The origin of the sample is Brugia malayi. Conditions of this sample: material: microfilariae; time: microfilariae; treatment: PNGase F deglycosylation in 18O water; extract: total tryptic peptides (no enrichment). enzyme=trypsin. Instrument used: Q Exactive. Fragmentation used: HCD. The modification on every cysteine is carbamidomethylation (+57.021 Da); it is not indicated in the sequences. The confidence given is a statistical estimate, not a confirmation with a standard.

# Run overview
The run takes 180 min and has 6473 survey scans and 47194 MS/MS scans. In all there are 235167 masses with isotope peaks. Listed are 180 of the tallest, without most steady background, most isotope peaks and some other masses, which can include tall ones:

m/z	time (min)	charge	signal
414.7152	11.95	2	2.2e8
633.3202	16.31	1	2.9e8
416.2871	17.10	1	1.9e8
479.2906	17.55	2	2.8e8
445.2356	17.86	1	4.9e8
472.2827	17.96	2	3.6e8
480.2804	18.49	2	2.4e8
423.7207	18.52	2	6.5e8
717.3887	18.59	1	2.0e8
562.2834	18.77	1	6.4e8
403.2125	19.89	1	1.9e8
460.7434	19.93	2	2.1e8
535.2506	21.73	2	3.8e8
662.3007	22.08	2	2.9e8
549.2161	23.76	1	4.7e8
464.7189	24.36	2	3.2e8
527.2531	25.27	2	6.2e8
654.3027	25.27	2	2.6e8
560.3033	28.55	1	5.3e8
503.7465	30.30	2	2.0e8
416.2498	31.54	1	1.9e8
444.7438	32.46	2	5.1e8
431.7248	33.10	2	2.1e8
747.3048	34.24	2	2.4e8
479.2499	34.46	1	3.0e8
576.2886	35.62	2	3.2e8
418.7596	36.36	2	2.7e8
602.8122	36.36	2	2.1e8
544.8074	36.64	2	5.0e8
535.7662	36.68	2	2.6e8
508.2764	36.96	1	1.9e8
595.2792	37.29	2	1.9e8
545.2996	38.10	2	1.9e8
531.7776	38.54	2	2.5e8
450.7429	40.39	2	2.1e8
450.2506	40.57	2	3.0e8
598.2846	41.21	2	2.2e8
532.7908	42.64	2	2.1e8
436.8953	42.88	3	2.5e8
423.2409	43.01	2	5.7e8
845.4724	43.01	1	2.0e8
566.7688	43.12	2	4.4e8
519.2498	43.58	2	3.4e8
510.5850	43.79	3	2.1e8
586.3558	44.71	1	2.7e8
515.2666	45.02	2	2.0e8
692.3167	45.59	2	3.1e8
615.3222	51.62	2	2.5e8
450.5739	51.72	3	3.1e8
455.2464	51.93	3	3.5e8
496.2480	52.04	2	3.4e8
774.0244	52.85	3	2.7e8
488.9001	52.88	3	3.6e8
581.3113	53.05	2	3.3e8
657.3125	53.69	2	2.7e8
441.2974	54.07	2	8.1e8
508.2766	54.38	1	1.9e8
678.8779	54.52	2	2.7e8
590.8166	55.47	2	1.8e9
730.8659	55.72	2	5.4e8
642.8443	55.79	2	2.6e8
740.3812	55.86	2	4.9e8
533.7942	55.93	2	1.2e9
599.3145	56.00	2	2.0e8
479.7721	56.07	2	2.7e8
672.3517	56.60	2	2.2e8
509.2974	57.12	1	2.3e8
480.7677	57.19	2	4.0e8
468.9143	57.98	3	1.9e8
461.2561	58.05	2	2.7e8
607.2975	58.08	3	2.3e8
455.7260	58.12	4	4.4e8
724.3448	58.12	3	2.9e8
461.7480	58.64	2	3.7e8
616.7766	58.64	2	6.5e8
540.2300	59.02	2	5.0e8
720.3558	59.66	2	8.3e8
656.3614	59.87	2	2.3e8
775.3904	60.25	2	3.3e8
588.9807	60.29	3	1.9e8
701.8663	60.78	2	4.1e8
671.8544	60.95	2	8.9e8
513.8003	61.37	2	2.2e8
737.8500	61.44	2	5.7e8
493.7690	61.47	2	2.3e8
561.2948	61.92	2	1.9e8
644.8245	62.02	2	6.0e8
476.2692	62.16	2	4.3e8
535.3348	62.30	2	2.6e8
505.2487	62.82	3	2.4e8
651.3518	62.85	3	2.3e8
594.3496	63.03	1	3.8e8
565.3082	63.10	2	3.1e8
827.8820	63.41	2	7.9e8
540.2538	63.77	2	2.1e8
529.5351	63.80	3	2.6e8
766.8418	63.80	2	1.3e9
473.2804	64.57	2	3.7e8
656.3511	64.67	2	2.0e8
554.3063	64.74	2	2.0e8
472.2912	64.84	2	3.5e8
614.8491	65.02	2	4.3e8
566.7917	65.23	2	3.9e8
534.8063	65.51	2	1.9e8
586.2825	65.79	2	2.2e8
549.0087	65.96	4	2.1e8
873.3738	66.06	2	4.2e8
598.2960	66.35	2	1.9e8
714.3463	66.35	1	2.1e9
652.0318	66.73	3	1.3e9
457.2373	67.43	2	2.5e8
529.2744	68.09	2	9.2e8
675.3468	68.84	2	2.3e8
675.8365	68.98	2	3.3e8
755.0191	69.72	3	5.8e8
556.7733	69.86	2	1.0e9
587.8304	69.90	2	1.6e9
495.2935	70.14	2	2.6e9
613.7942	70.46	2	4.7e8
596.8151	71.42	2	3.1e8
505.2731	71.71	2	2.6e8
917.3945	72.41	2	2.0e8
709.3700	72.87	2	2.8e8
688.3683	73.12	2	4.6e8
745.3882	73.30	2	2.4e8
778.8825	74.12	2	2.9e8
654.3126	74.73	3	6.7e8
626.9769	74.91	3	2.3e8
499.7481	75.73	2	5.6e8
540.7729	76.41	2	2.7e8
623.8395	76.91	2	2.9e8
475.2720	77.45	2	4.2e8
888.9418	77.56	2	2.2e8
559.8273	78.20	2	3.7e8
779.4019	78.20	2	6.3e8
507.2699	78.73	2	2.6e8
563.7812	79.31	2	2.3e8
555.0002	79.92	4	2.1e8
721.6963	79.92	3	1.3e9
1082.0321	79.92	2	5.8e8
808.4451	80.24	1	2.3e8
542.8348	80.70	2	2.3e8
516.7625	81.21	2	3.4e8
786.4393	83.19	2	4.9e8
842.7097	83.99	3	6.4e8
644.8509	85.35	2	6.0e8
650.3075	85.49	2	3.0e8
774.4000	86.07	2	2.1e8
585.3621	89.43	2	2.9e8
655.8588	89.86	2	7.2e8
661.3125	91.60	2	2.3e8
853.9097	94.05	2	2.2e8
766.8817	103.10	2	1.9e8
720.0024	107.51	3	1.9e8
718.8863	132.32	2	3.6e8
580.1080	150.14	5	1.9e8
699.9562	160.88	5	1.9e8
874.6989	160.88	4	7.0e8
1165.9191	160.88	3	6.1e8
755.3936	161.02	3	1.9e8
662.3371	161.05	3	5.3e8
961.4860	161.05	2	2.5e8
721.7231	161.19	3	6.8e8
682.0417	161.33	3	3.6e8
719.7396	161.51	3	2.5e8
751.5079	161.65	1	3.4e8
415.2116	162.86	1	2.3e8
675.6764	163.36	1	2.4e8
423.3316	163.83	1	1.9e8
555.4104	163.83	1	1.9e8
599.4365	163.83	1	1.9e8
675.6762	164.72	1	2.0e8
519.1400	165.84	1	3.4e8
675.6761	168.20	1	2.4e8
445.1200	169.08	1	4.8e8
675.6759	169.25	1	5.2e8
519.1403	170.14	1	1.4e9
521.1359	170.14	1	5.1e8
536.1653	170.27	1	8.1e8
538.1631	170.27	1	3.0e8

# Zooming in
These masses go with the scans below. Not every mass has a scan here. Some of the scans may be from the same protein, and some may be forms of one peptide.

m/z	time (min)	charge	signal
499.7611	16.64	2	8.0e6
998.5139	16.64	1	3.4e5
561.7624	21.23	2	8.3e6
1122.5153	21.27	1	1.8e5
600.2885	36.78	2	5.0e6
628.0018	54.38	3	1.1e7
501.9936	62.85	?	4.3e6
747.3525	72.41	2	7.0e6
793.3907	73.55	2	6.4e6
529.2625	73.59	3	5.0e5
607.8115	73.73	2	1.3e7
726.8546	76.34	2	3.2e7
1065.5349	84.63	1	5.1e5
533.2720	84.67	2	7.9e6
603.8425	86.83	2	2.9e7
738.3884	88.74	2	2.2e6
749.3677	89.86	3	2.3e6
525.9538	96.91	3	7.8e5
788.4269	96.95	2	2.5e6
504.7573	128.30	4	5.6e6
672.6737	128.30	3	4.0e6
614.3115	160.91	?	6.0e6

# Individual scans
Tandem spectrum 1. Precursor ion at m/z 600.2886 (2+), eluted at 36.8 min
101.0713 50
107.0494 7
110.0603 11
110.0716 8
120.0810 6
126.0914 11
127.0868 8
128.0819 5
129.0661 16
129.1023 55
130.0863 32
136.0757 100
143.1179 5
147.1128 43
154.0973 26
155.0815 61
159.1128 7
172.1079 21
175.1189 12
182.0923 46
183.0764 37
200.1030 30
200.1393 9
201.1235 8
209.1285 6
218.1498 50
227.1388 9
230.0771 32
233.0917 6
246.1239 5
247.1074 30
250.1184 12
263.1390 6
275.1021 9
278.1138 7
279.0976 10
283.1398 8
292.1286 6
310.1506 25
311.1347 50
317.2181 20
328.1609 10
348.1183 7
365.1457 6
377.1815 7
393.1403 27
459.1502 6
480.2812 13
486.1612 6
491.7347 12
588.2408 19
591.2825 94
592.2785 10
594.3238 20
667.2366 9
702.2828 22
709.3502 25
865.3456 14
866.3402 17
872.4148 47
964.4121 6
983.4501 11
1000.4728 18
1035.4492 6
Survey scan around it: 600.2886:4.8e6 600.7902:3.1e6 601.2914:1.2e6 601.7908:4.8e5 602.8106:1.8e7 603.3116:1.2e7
Plausible peptides:
1) QAQYDNYVAK (99%)
Source protein: Bm3952, isoform b (Bm1_41005, A0A0H5SCA5)
Identified fragments: 101.0713 (a1), 129.1023 (y1-18), 130.0863 (y1-17), 136.0757 (Imm-Y), 147.1128 (y1), 172.1079 (a2), 182.0923 (b2-18), 183.0764 (b2-17), 200.1030 (b2), 200.1393 (y2-18), 201.1235 (y2-17), 218.1498 (y2), 230.0771 (int. DN), 250.1184 (int. NY-28), 263.1390 (int. YV), 278.1138 (int. NY), 279.0976 (int. YD), 292.1286 (int. QY), 310.1506 (b3-18), 311.1347 (b3-17), 317.2181 (y3), 328.1609 (b3), 377.1815 (int. NYV), 393.1403 (int. YDN), 480.2812 (y4), 491.7347 (y8-18^2+), 588.2408 (b5-18), 591.2825 (parent-18^2+), 594.3238 (y5), 702.2828 (b6-18), 709.3502 (y6), 865.3456 (b7-18), 872.4148 (y7), 964.4121 (b8-18), 983.4501 (y8-17), 1000.4728 (y8), 1035.4492 (b9-18)

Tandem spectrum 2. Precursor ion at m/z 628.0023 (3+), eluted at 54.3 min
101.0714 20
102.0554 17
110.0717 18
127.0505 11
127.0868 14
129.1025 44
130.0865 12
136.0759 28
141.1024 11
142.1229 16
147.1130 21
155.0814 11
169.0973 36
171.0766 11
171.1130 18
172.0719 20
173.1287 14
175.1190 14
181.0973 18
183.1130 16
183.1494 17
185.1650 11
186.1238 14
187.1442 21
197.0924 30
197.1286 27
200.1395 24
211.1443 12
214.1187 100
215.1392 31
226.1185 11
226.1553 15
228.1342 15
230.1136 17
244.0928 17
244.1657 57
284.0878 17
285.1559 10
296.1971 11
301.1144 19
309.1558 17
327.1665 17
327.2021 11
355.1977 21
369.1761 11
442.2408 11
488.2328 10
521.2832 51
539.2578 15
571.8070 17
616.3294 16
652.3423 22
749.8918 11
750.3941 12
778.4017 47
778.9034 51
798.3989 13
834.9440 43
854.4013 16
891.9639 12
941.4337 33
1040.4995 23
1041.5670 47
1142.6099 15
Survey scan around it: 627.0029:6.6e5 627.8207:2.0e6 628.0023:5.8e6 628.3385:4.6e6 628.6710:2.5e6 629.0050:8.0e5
Plausible peptides:
1) VNLGNELTPTQVKDEPK (99%)
Source protein: Bm3952, isoform b (Bm1_41005, A0A0H5SCA5)
Identified fragments: 101.0714 (Imm-Q), 102.0554 (Imm-E), 129.1025 (y1-18), 130.0865 (y1-17), 147.1130 (y1), 186.1238 (a2), 197.0924 (b2-17), 214.1187 (b2), 226.1553 (y2-18), 244.1657 (y2), 285.1559 (int. NLG), 301.1144 (int. GNE), 309.1558 (int. PTQ-18), 327.1665 (int. PTQ), 327.2021 (b3), 355.1977 (y3-18), 488.2328 (y4), 521.2832 (y9^2+), 571.8070 (y10^2+), 616.3294 (y5), 749.8918 (y13^2+), 750.3941 (y13^2+ 13C), 778.4017 (y14^2+), 778.9034 (y14^2+ 13C), 834.9440 (y15^2+), 891.9639 (y16^2+), 1041.5670 (y9), 1142.6099 (y10)

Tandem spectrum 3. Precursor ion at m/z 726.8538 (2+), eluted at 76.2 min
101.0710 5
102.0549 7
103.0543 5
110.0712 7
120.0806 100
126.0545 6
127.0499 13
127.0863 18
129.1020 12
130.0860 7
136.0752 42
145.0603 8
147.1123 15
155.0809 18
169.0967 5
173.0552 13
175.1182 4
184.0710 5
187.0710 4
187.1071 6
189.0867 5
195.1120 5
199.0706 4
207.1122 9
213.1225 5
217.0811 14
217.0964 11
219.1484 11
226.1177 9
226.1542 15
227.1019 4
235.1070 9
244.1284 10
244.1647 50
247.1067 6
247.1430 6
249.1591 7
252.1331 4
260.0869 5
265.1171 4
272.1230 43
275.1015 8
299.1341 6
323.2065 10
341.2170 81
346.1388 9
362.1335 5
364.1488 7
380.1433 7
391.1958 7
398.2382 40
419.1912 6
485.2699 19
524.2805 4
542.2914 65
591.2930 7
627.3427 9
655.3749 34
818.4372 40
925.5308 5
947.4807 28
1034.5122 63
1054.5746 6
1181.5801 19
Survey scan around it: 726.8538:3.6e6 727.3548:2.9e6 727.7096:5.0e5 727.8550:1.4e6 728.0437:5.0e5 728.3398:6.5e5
Plausible peptides:
1) GDVFSEYIGSGPPK (99%)
Source protein: Bm3952, isoform b (Bm1_41005, A0A0H5SCA5)
Identified fragments: 102.0549 (Imm-E), 120.0806 (Imm-F), 127.0863 (int. GP-28), 129.1020 (y1-18), 130.0860 (y1-17), 136.0752 (Imm-Y), 145.0603 (a2), 147.1123 (y1), 155.0809 (int. GP), 173.0552 (b2), 189.0867 (int. SE-28), 195.1120 (int. PP), 199.0706 (int. SE-18), 207.1122 (int. FS-28), 217.0811 (int. SE), 217.0964 (int. FS-18), 219.1484 (int. VF-28), 226.1542 (y2-18), 235.1070 (int. FS), 244.1284 (a3), 244.1647 (y2), 247.1430 (int. VF), 252.1331 (int. GPP), 272.1230 (b3), 299.1341 (int. GSGP), 323.2065 (y3-18), 341.2170 (y3), 346.1388 (int. FSE-18), 362.1335 (int. SEY-18), 364.1488 (int. FSE), 380.1433 (int. SEY), 391.1958 (a4), 398.2382 (y4), 419.1912 (b4), 485.2699 (y5), 524.2805 (y6-18), 542.2914 (y6), 591.2930 (y11^2+), 655.3749 (y7), 818.4372 (y8), 947.4807 (y9), 1034.5122 (y10), 1181.5801 (y11)

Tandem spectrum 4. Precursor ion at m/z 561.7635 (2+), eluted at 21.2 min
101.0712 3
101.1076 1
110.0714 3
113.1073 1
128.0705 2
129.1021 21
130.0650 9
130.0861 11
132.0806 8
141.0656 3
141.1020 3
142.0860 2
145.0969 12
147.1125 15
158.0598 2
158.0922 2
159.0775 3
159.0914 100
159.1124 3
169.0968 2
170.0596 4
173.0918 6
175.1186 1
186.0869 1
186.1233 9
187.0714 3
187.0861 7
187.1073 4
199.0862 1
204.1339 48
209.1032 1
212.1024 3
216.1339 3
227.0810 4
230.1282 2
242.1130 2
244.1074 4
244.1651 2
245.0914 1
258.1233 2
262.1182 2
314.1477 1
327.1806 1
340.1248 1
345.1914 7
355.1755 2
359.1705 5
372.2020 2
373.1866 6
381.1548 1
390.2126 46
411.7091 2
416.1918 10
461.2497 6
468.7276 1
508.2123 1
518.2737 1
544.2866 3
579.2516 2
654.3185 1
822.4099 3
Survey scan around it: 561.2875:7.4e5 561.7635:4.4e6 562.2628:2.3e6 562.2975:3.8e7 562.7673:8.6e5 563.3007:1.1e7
Plausible peptides:
1) GENPASDHAPK (90%)
Source protein: BMA-HSP-110 (bma-hsp-110, A0A0K0IYH1)
Identified fragments: 101.1076 (Imm-K), 110.0714 (Imm-H), 129.1021 (y1-18), 130.0861 (y1-17), 147.1125 (y1), 159.0775 (a2), 187.0714 (b2), 244.1651 (y2), 411.7091 (y8^2+), 468.7276 (y9^2+), 654.3185 (y6), 822.4099 (y8)

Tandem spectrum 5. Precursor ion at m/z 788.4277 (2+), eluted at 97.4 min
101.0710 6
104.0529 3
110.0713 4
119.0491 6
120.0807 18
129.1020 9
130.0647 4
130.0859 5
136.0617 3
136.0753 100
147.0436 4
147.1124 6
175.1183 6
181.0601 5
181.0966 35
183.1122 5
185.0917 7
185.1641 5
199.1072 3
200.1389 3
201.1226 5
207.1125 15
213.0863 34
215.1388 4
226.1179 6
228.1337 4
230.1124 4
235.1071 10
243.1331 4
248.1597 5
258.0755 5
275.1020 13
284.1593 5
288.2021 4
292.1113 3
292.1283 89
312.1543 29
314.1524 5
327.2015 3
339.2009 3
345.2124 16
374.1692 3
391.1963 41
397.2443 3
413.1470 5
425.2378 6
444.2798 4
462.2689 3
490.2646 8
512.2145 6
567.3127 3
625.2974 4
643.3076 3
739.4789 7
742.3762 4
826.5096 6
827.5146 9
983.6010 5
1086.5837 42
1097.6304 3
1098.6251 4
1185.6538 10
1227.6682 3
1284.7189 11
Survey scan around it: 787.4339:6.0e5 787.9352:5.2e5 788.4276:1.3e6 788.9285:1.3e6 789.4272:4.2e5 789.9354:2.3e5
Plausible peptides:
1) YQVVPDVISMVPTK (99%)
Source protein: Bm3952, isoform b (Bm1_41005, A0A0H5SCA5)
Identified fragments: 101.0710 (Imm-Q), 104.0529 (Imm-M), 129.1020 (y1-18), 130.0859 (y1-17), 136.0753 (Imm-Y), 147.1124 (y1), 181.0966 (int. PT-18), 183.1122 (int. IS-18), 185.0917 (int. PD-28), 199.1072 (int. PT), 200.1389 (int. QV-28), 201.1226 (int. IS), 213.0863 (int. PD), 228.1337 (int. QV), 248.1597 (y2), 275.1020 (b2-17), 292.1283 (b2), 312.1543 (int. VPD), 327.2015 (y3-18), 345.2124 (y3), 374.1692 (b3-17), 391.1963 (b3), 425.2378 (int. PDVI), 444.2798 (y4), 462.2689 (a4), 490.2646 (b4), 643.3076 (int. PDVISM), 1086.5837 (y10), 1185.6538 (y11), 1284.7189 (y12)

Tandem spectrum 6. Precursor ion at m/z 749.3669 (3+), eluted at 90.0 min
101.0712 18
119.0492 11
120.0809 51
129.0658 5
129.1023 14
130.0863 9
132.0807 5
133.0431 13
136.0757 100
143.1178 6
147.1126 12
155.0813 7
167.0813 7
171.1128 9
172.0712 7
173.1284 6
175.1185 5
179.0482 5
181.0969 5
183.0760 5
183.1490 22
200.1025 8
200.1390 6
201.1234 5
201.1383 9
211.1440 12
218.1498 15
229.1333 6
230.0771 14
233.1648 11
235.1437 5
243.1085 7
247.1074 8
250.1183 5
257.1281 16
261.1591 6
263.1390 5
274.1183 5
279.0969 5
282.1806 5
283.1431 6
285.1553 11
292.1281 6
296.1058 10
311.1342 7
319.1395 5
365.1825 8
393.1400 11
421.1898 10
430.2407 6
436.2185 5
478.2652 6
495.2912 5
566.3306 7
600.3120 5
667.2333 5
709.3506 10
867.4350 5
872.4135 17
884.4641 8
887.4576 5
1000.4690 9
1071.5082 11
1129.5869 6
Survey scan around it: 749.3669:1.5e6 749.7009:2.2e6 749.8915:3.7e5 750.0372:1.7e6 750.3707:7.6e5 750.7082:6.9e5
Compared with scan 1, the neutral mass is about 1046.52 Da heavier. Shared peaks include scan 1's y1, y2, y6, y7 and y8.
Plausible peptides:
1) LGNPIAGNFYQAQYDNYVAK (99%)
Source protein: Bm3952, isoform b (Bm1_41005, A0A0H5SCA5)
Identified fragments: 101.0712 (Imm-Q), 120.0809 (Imm-F), 129.0658 (int. AG), 129.1023 (y1-18), 130.0863 (y1-17), 136.0757 (Imm-Y), 143.1178 (a2), 147.1126 (y1), 171.1128 (b2), 172.0712 (int. GN), 183.1490 (int. PI-28), 200.1025 (int. QA), 200.1390 (y2-18), 201.1234 (y2-17), 211.1440 (int. PI), 218.1498 (y2), 230.0771 (int. DN), 235.1437 (int. YV-28), 243.1085 (int. AGN), 263.1390 (int. YV), 279.0969 (int. YD), 282.1806 (int. PIA), 285.1553 (b3), 292.1281 (int. YQ), 319.1395 (int. GNF), 365.1825 (b4-17), 393.1400 (int. YDN), 478.2652 (b5-17), 495.2912 (b5), 566.3306 (b6), 600.3120 (int. PIAGNF), 709.3506 (y6), 867.4350 (b9-17), 872.4135 (y7), 884.4641 (b9), 1000.4690 (y8), 1071.5082 (y9)

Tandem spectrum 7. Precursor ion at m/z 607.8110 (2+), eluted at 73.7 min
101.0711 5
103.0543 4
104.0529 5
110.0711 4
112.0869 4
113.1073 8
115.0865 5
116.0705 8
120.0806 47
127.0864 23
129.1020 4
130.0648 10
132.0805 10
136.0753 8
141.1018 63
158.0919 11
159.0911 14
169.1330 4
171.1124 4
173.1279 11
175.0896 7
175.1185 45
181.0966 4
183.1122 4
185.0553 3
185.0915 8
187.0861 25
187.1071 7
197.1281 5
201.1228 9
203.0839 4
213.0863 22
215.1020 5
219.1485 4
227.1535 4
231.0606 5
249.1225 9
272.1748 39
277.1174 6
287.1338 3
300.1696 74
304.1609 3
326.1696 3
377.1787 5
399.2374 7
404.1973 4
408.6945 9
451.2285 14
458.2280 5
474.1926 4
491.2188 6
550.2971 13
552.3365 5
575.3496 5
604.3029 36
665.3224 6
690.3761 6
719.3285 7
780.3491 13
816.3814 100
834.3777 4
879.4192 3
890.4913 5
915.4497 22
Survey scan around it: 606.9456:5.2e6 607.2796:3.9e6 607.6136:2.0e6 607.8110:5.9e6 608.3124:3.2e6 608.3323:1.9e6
Plausible peptides:
1) LWVPDINSDR (99%)
Source protein: BMA-LGC-27 (bma-lgc-27, A0A0H5S2Y4)
Identified fragments: 112.0869 (Imm-R-17), 158.0919 (y1-17), 159.0911 (Imm-W), 169.1330 (int. VP-28), 175.1185 (y1), 185.0915 (int. PD-28), 197.1281 (int. VP), 213.0863 (int. PD), 272.1748 (a2), 300.1696 (b2), 377.1787 (y3), 399.2374 (b3), 408.6945 (y7^2+), 458.2280 (y8^2+), 474.1926 (y4-17), 491.2188 (y4), 604.3029 (y5), 719.3285 (y6), 816.3814 (y7), 915.4497 (y8)
Another precursor seems to contribute: EPVSLDSLSIR [z=2] - 326.1696 (b3), 575.3496 (y5), 690.3761 (y6), 890.4913 (y8)

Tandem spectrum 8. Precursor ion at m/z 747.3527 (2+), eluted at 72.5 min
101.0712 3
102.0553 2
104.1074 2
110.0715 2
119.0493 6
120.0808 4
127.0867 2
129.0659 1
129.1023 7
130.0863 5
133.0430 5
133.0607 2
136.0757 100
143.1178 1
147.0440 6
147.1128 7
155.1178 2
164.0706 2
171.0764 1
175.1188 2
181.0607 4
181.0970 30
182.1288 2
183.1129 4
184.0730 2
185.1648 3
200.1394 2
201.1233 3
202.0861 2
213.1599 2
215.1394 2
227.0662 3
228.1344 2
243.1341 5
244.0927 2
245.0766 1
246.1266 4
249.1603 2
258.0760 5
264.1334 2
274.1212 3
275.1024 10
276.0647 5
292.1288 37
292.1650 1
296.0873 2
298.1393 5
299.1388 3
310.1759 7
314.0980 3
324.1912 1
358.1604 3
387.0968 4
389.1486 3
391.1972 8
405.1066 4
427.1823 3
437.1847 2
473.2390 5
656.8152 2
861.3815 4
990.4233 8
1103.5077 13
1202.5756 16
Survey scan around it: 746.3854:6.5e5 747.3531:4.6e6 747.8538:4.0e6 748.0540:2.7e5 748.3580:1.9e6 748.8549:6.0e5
Plausible peptides:
1) YQVLEDCLYYK (99%)
Source protein: BMA-LGC-27 (bma-lgc-27, A0A0H5S2Y4)
Identified fragments: 101.0712 (Imm-Q), 102.0553 (Imm-E), 129.1023 (y1-18), 130.0863 (y1-17), 133.0430 (Imm-C(cam)), 136.0757 (Imm-Y), 147.1128 (y1), 185.1648 (int. VL-28), 200.1394 (int. QV-28), 213.1599 (int. VL), 215.1394 (int. LE-28), 227.0662 (int. ED-18), 228.1344 (int. QV), 243.1341 (int. LE), 245.0766 (int. ED), 264.1334 (a2), 274.1212 (b2-18), 275.1024 (b2-17), 276.0647 (int. DC), 292.1288 (b2), 292.1650 (y2-18), 310.1759 (y2), 358.1604 (int. LED), 387.0968 (int. EDC-18), 389.1486 (int. DCL), 391.1972 (b3), 405.1066 (int. EDC), 437.1847 (int. CLY), 473.2390 (y3), 656.8152 (y10-18^2+), 861.3815 (y6), 990.4233 (y7), 1103.5077 (y8), 1202.5756 (y9)

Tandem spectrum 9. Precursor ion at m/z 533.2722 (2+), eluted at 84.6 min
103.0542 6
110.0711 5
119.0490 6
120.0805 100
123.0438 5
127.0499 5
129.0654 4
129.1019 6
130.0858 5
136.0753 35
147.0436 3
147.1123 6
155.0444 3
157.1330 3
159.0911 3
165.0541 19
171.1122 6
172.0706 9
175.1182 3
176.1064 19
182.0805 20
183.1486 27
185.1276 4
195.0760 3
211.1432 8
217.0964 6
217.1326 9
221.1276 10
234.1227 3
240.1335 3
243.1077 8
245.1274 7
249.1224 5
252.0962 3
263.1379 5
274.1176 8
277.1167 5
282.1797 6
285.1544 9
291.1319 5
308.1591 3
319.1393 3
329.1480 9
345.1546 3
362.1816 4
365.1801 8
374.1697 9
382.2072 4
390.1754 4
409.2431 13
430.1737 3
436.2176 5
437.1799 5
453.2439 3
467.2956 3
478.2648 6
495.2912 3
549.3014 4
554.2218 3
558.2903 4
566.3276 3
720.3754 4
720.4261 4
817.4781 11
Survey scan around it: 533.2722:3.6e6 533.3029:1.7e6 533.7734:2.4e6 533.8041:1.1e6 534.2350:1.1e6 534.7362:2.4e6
Relative to scan 6, this peptide measures about 1180.55 Da lighter. Recurring here: scan 6's b2, b3, b5 and b6.
Plausible peptides:
1) LGNPIAGNFY (99%)
Source protein: Bm3952, isoform b (Bm1_41005, A0A0H5SCA5)
Identified fragments: 120.0805 (Imm-F), 129.0654 (int. AG), 136.0753 (Imm-Y), 157.1330 (int. IA-28), 171.1122 (b2), 172.0706 (int. GN), 182.0805 (y1), 183.1486 (int. PI-28), 185.1276 (int. IA), 211.1432 (int. PI), 243.1077 (int. AGN), 282.1797 (int. PIA), 285.1544 (b3), 319.1393 (int. GNF), 329.1480 (y2), 365.1801 (b4-17), 382.2072 (b4), 390.1754 (int. AGNF), 453.2439 (int. PIAGN), 467.2956 (a5), 478.2648 (b5-17), 495.2912 (b5), 549.3014 (b6-17), 554.2218 (y5-17), 566.3276 (b6)

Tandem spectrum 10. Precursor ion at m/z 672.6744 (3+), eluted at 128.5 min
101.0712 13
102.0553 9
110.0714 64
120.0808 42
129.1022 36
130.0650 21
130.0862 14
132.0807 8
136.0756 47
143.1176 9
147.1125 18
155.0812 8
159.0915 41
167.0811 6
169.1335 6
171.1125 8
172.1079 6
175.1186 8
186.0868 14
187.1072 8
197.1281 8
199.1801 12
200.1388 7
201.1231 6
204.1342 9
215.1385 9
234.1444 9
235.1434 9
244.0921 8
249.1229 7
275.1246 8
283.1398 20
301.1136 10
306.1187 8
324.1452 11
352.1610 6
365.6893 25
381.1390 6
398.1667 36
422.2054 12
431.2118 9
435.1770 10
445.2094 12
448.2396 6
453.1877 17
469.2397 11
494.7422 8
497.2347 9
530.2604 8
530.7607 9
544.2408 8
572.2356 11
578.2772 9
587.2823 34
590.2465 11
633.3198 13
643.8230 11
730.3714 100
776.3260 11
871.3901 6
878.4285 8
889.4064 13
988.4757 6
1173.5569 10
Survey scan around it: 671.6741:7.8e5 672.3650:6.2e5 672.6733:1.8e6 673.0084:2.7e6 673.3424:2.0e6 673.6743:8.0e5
Plausible peptides:
1) EWHHWLVANIPGQDVSK (99%)
Source protein: Bm3952, isoform b (Bm1_41005, A0A0H5SCA5)
Identified fragments: 101.0712 (Imm-Q), 102.0553 (a1), 110.0714 (Imm-H), 129.1022 (y1-18), 130.0862 (y1-17), 143.1176 (int. VA-28), 147.1125 (y1), 155.0812 (int. PG), 159.0915 (Imm-W), 171.1125 (int. VA), 186.0868 (int. AN), 187.1072 (int. VS), 234.1444 (y2), 244.0921 (int. QD), 275.1246 (int. HH), 283.1398 (int. PGQ), 301.1136 (int. GQD), 324.1452 (int. WH), 365.6893 (y7^2+), 398.1667 (int. PGQD), 431.2118 (y4-17), 435.1770 (b3-18), 445.2094 (b6^2+), 448.2396 (y4), 453.1877 (b3), 494.7422 (b7^2+), 497.2347 (int. PGQDV), 530.2604 (b8^2+), 530.7607 (b8^2+ 13C), 572.2356 (b4-18), 578.2772 (b9-18^2+), 587.2823 (b9^2+), 590.2465 (b4), 633.3198 (y6), 643.8230 (b10^2+), 730.3714 (y7), 776.3260 (b5), 871.3901 (b6-18), 889.4064 (b6), 988.4757 (b7), 1173.5569 (b9)

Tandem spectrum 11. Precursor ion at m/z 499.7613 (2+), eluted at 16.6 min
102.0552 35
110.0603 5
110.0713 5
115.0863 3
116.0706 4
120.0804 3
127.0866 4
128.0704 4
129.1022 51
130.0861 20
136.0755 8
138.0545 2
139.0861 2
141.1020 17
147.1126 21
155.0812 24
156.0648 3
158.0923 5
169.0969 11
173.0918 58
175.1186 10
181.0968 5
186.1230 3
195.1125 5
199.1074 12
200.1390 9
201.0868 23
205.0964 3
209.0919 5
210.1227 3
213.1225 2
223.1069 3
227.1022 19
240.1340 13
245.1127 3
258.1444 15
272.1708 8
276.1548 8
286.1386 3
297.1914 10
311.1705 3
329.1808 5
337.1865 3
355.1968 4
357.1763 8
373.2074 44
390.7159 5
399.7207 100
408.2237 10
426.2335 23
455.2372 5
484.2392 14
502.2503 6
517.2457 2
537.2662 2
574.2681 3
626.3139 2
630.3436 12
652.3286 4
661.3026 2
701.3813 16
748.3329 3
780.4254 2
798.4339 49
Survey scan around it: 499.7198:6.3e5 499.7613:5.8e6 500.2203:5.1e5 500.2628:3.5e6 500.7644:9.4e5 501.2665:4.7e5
Plausible peptides:
1) AEPAKEPEK (99%)
Source protein: BMA-HSP-110 (bma-hsp-110, A0A0K0IYH1)
Identified fragments: 102.0552 (Imm-E), 129.1022 (y1-18), 130.0861 (y1-17), 141.1020 (int. PA-28), 147.1126 (y1), 169.0969 (int. PA), 173.0918 (a2), 199.1074 (int. EP-28), 200.1390 (int. AK), 201.0868 (b2), 209.0919 (int. EP-18), 227.1022 (int. EP), 240.1340 (b5-18^2+), 258.1444 (y2-18), 276.1548 (y2), 297.1914 (int. PAK), 311.1705 (int. AKE-18), 329.1808 (int. AKE), 355.1968 (y3-18), 373.2074 (y3), 390.7159 (y7-18^2+), 399.7207 (y7^2+), 426.2335 (int. EPAK), 455.2372 (y8-18^2+), 484.2392 (y4-18), 502.2503 (y4), 626.3139 (b6), 630.3436 (y5), 652.3286 (int. PAKEPE), 701.3813 (y6), 780.4254 (y7-18), 798.4339 (y7)

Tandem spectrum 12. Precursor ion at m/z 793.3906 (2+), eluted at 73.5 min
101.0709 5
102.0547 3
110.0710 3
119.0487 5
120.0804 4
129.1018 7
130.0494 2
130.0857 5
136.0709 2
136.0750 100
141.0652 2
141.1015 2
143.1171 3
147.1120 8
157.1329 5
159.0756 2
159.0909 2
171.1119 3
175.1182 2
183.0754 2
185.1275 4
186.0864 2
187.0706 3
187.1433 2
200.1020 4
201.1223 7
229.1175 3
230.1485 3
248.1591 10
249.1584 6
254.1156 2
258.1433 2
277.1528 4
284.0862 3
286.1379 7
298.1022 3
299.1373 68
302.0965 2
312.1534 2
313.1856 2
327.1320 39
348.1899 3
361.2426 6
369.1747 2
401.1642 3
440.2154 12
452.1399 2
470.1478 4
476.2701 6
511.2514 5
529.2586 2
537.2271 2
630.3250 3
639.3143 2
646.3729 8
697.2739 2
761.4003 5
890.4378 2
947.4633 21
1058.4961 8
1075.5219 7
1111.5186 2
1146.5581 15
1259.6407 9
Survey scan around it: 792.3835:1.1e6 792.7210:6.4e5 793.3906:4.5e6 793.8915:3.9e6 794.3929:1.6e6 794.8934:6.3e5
Plausible peptides:
1) YYLAQGEDGLDLTK (99%)
Source protein: BMA-LGC-27 (bma-lgc-27, A0A0H5S2Y4)
Identified fragments: 101.0709 (Imm-Q), 102.0547 (Imm-E), 129.1018 (y1-18), 130.0857 (y1-17), 136.0750 (Imm-Y), 143.1171 (int. GL-28), 147.1120 (y1), 157.1329 (int. LA-28), 159.0756 (int. GE-28), 171.1119 (int. GL), 185.1275 (int. LA), 186.0864 (int. QG), 187.0706 (int. GE), 200.1020 (int. AQ), 201.1223 (int. LD-28), 229.1175 (int. LD), 230.1485 (y2-18), 248.1591 (y2), 249.1584 (int. YL-28), 277.1528 (int. YL), 284.0862 (int. GED-18), 286.1379 (int. DGL), 299.1373 (a2), 302.0965 (int. GED), 313.1856 (int. LAQ), 327.1320 (b2), 348.1899 (int. YLA), 361.2426 (y3), 401.1642 (int. DGLD), 440.2154 (b3), 476.2701 (y4), 511.2514 (b4), 529.2586 (y10-18^2+), 630.3250 (y12^2+), 639.3143 (b5), 646.3729 (y6), 761.4003 (y7), 890.4378 (y8), 947.4633 (y9), 1058.4961 (y10-17), 1075.5219 (y10), 1146.5581 (y11), 1259.6407 (y12)

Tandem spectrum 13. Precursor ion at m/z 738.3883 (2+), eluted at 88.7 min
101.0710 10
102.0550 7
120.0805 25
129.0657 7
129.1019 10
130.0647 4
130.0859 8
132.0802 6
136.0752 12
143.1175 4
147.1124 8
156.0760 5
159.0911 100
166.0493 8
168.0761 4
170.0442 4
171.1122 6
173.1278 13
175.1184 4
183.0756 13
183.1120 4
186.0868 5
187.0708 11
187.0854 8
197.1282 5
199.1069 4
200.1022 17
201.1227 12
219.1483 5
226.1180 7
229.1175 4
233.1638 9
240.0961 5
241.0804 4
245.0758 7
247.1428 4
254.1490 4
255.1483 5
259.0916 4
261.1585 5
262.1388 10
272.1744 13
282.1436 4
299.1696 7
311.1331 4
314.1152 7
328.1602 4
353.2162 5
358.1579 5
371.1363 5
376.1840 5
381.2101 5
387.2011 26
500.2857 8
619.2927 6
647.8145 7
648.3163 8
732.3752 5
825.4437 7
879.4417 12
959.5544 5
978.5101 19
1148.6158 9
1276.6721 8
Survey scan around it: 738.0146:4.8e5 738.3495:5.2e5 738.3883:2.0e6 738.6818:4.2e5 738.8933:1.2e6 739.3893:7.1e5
Plausible peptides:
1) AQQGIVFLDEIDK (99%)
Source protein: ATP-dependent Clp protease, ATP-binding subunit, putative (Bm4855, A0A0J9XLH7)
Identified fragments: 101.0710 (Imm-Q), 102.0550 (Imm-E), 120.0805 (Imm-F), 129.1019 (y1-18), 130.0859 (y1-17), 147.1124 (y1), 183.0756 (b2-17), 200.1022 (b2), 262.1388 (y2), 299.1696 (int. QGI), 311.1331 (b3-17), 328.1602 (b3), 358.1579 (int. LDE), 376.1840 (int. FLD), 619.2927 (y5), 732.3752 (y6), 879.4417 (y7), 978.5101 (y8), 1148.6158 (y10), 1276.6721 (y11)

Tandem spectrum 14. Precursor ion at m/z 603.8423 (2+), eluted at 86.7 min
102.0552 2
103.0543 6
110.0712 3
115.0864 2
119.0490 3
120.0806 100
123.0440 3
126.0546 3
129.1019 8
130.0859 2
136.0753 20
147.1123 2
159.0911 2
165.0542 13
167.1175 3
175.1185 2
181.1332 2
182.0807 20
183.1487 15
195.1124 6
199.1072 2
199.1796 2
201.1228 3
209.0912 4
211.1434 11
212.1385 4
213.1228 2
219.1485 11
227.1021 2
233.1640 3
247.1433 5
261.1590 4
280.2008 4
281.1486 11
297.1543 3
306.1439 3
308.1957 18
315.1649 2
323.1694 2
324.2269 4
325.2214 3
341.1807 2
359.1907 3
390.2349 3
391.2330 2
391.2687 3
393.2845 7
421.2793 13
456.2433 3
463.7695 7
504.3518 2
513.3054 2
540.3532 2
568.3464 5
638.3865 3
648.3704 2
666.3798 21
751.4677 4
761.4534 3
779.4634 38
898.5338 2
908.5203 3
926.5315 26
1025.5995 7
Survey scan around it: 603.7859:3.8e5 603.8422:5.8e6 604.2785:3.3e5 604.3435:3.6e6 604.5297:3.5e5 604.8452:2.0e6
Plausible peptides:
1) KTEPPIIFVY (99%)
Source protein: BMA-HSP-110 (bma-hsp-110, A0A0K0IYH1)
Identified fragments: 102.0552 (Imm-E), 120.0806 (Imm-F), 136.0753 (Imm-Y), 167.1175 (int. PP-28), 182.0807 (y1), 183.1487 (int. PI-28), 195.1124 (int. PP), 199.1072 (int. EP-28), 209.0912 (int. EP-18), 211.1434 (int. PI), 212.1385 (b2-18), 213.1228 (b2-17), 219.1485 (int. FV-28), 227.1021 (int. EP), 233.1640 (int. IF-28), 247.1433 (int. FV), 261.1590 (int. IF), 281.1486 (y2), 308.1957 (int. PPI), 324.2269 (int. PII), 341.1807 (b3-18), 359.1907 (b3), 390.2349 (b7^2+), 421.2793 (int. PPII), 456.2433 (b4), 463.7695 (b8^2+), 513.3054 (b9^2+), 568.3464 (int. PPIIF), 638.3865 (a6), 648.3704 (b6-18), 666.3798 (b6), 751.4677 (a7), 761.4534 (b7-18), 779.4634 (b7), 898.5338 (a8), 908.5203 (b8-18), 926.5315 (b8), 1025.5995 (b9)

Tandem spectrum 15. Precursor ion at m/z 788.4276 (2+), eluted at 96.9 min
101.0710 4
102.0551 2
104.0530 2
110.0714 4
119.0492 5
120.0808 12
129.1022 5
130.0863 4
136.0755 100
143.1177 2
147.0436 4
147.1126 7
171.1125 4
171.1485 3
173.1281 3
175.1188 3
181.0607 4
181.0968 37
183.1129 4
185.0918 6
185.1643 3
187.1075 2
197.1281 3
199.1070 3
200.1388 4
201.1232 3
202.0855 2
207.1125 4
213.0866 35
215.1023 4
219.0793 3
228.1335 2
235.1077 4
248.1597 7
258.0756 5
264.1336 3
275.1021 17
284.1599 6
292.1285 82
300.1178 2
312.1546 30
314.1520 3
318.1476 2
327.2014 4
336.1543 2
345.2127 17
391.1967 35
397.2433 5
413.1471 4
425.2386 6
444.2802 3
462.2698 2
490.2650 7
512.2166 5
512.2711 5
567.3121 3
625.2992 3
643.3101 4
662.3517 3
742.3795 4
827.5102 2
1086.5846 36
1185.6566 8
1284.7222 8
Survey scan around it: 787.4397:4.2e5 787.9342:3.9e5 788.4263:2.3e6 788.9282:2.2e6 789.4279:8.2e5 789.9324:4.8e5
Same precursor as scan 5. Shared peaks include scan 5's b4, y1, y2, y3, y4, y10, y11 and y12.
Plausible peptides:
1) YQVVPDVISMVPTK (99%)
Source protein: Bm3952, isoform b (Bm1_41005, A0A0H5SCA5)
Identified fragments: 101.0710 (Imm-Q), 104.0530 (Imm-M), 129.1022 (y1-18), 130.0863 (y1-17), 136.0755 (Imm-Y), 147.1126 (y1), 171.1125 (int. PT-28), 173.1281 (int. IS-28), 181.0968 (int. PT-18), 183.1129 (int. IS-18), 185.0918 (int. PD-28), 187.1075 (int. DV-28), 197.1281 (int. VP), 199.1070 (int. PT), 200.1388 (int. QV-28), 201.1232 (int. IS), 213.0866 (int. PD), 215.1023 (int. DV), 219.0793 (int. SM), 228.1335 (int. QV), 248.1597 (y2), 264.1336 (a2), 275.1021 (b2-17), 292.1285 (b2), 312.1546 (int. VPD), 318.1476 (int. SMV), 327.2014 (y3-18), 345.2127 (y3), 391.1967 (b3), 425.2386 (int. PDVI), 444.2802 (y4), 462.2698 (a4), 490.2650 (b4), 512.2711 (int. PDVIS), 643.3101 (int. PDVISM), 662.3517 (y6), 1086.5846 (y10), 1185.6566 (y11), 1284.7222 (y12)

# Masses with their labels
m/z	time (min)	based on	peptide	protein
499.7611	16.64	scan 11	AEPAKEPEK	bma-hsp-110
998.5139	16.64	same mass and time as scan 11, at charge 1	AEPAKEPEK	bma-hsp-110
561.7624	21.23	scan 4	GENPASDHAPK	bma-hsp-110
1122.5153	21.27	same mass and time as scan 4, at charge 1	GENPASDHAPK	bma-hsp-110
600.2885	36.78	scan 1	QAQYDNYVAK	Bm3952, isoform b (A0A0H5SCA5)
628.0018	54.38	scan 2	VNLGNELTPTQVKDEPK	Bm3952, isoform b (A0A0H5SCA5)
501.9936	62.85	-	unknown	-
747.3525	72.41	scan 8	YQVLEDCLYYK	bma-lgc-27
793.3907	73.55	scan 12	YYLAQGEDGLDLTK	bma-lgc-27
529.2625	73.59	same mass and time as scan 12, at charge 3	YYLAQGEDGLDLTK	bma-lgc-27
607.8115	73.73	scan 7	LWVPDINSDR	bma-lgc-27
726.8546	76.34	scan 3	GDVFSEYIGSGPPK	Bm3952, isoform b (A0A0H5SCA5)
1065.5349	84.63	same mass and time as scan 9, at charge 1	LGNPIAGNFY	Bm3952, isoform b (A0A0H5SCA5)
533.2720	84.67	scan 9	LGNPIAGNFY	Bm3952, isoform b (A0A0H5SCA5)
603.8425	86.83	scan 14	KTEPPIIFVY	bma-hsp-110
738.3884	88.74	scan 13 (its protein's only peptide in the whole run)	AQQGIVFLDEIDK	ATP-dependent Clp protease, ATP-binding subunit, putative (A0A0J9XLH7) (rests on one peptide)
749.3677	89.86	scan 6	LGNPIAGNFYQAQYDNYVAK	Bm3952, isoform b (A0A0H5SCA5)
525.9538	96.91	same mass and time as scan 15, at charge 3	YQVVPDVISMVPTK	Bm3952, isoform b (A0A0H5SCA5)
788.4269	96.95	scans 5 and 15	YQVVPDVISMVPTK	Bm3952, isoform b (A0A0H5SCA5)
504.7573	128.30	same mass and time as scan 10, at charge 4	EWHHWLVANIPGQDVSK	Bm3952, isoform b (A0A0H5SCA5)
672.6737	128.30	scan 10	EWHHWLVANIPGQDVSK	Bm3952, isoform b (A0A0H5SCA5)
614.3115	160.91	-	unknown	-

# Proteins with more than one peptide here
- Scans 1, 2, 3, 5, 6, 9, 10 and 15: 7 peptides of Bm3952, isoform b (Bm1_41005, A0A0H5SCA5). These scans cover residues 55-68, 80-96, 126-156 and 204-223 of its 230 residues.
- Scans 4, 11 and 14: 3 peptides of BMA-HSP-110 (bma-hsp-110, A0A0K0IYH1). These scans cover residues 742-751, 778-786 and 793-803 of its 817 residues.
- Scans 7, 8 and 12: 3 peptides of BMA-LGC-27 (bma-lgc-27, A0A0H5S2Y4). These scans cover residues 52-62, 146-155 and 220-233 of its 432 residues.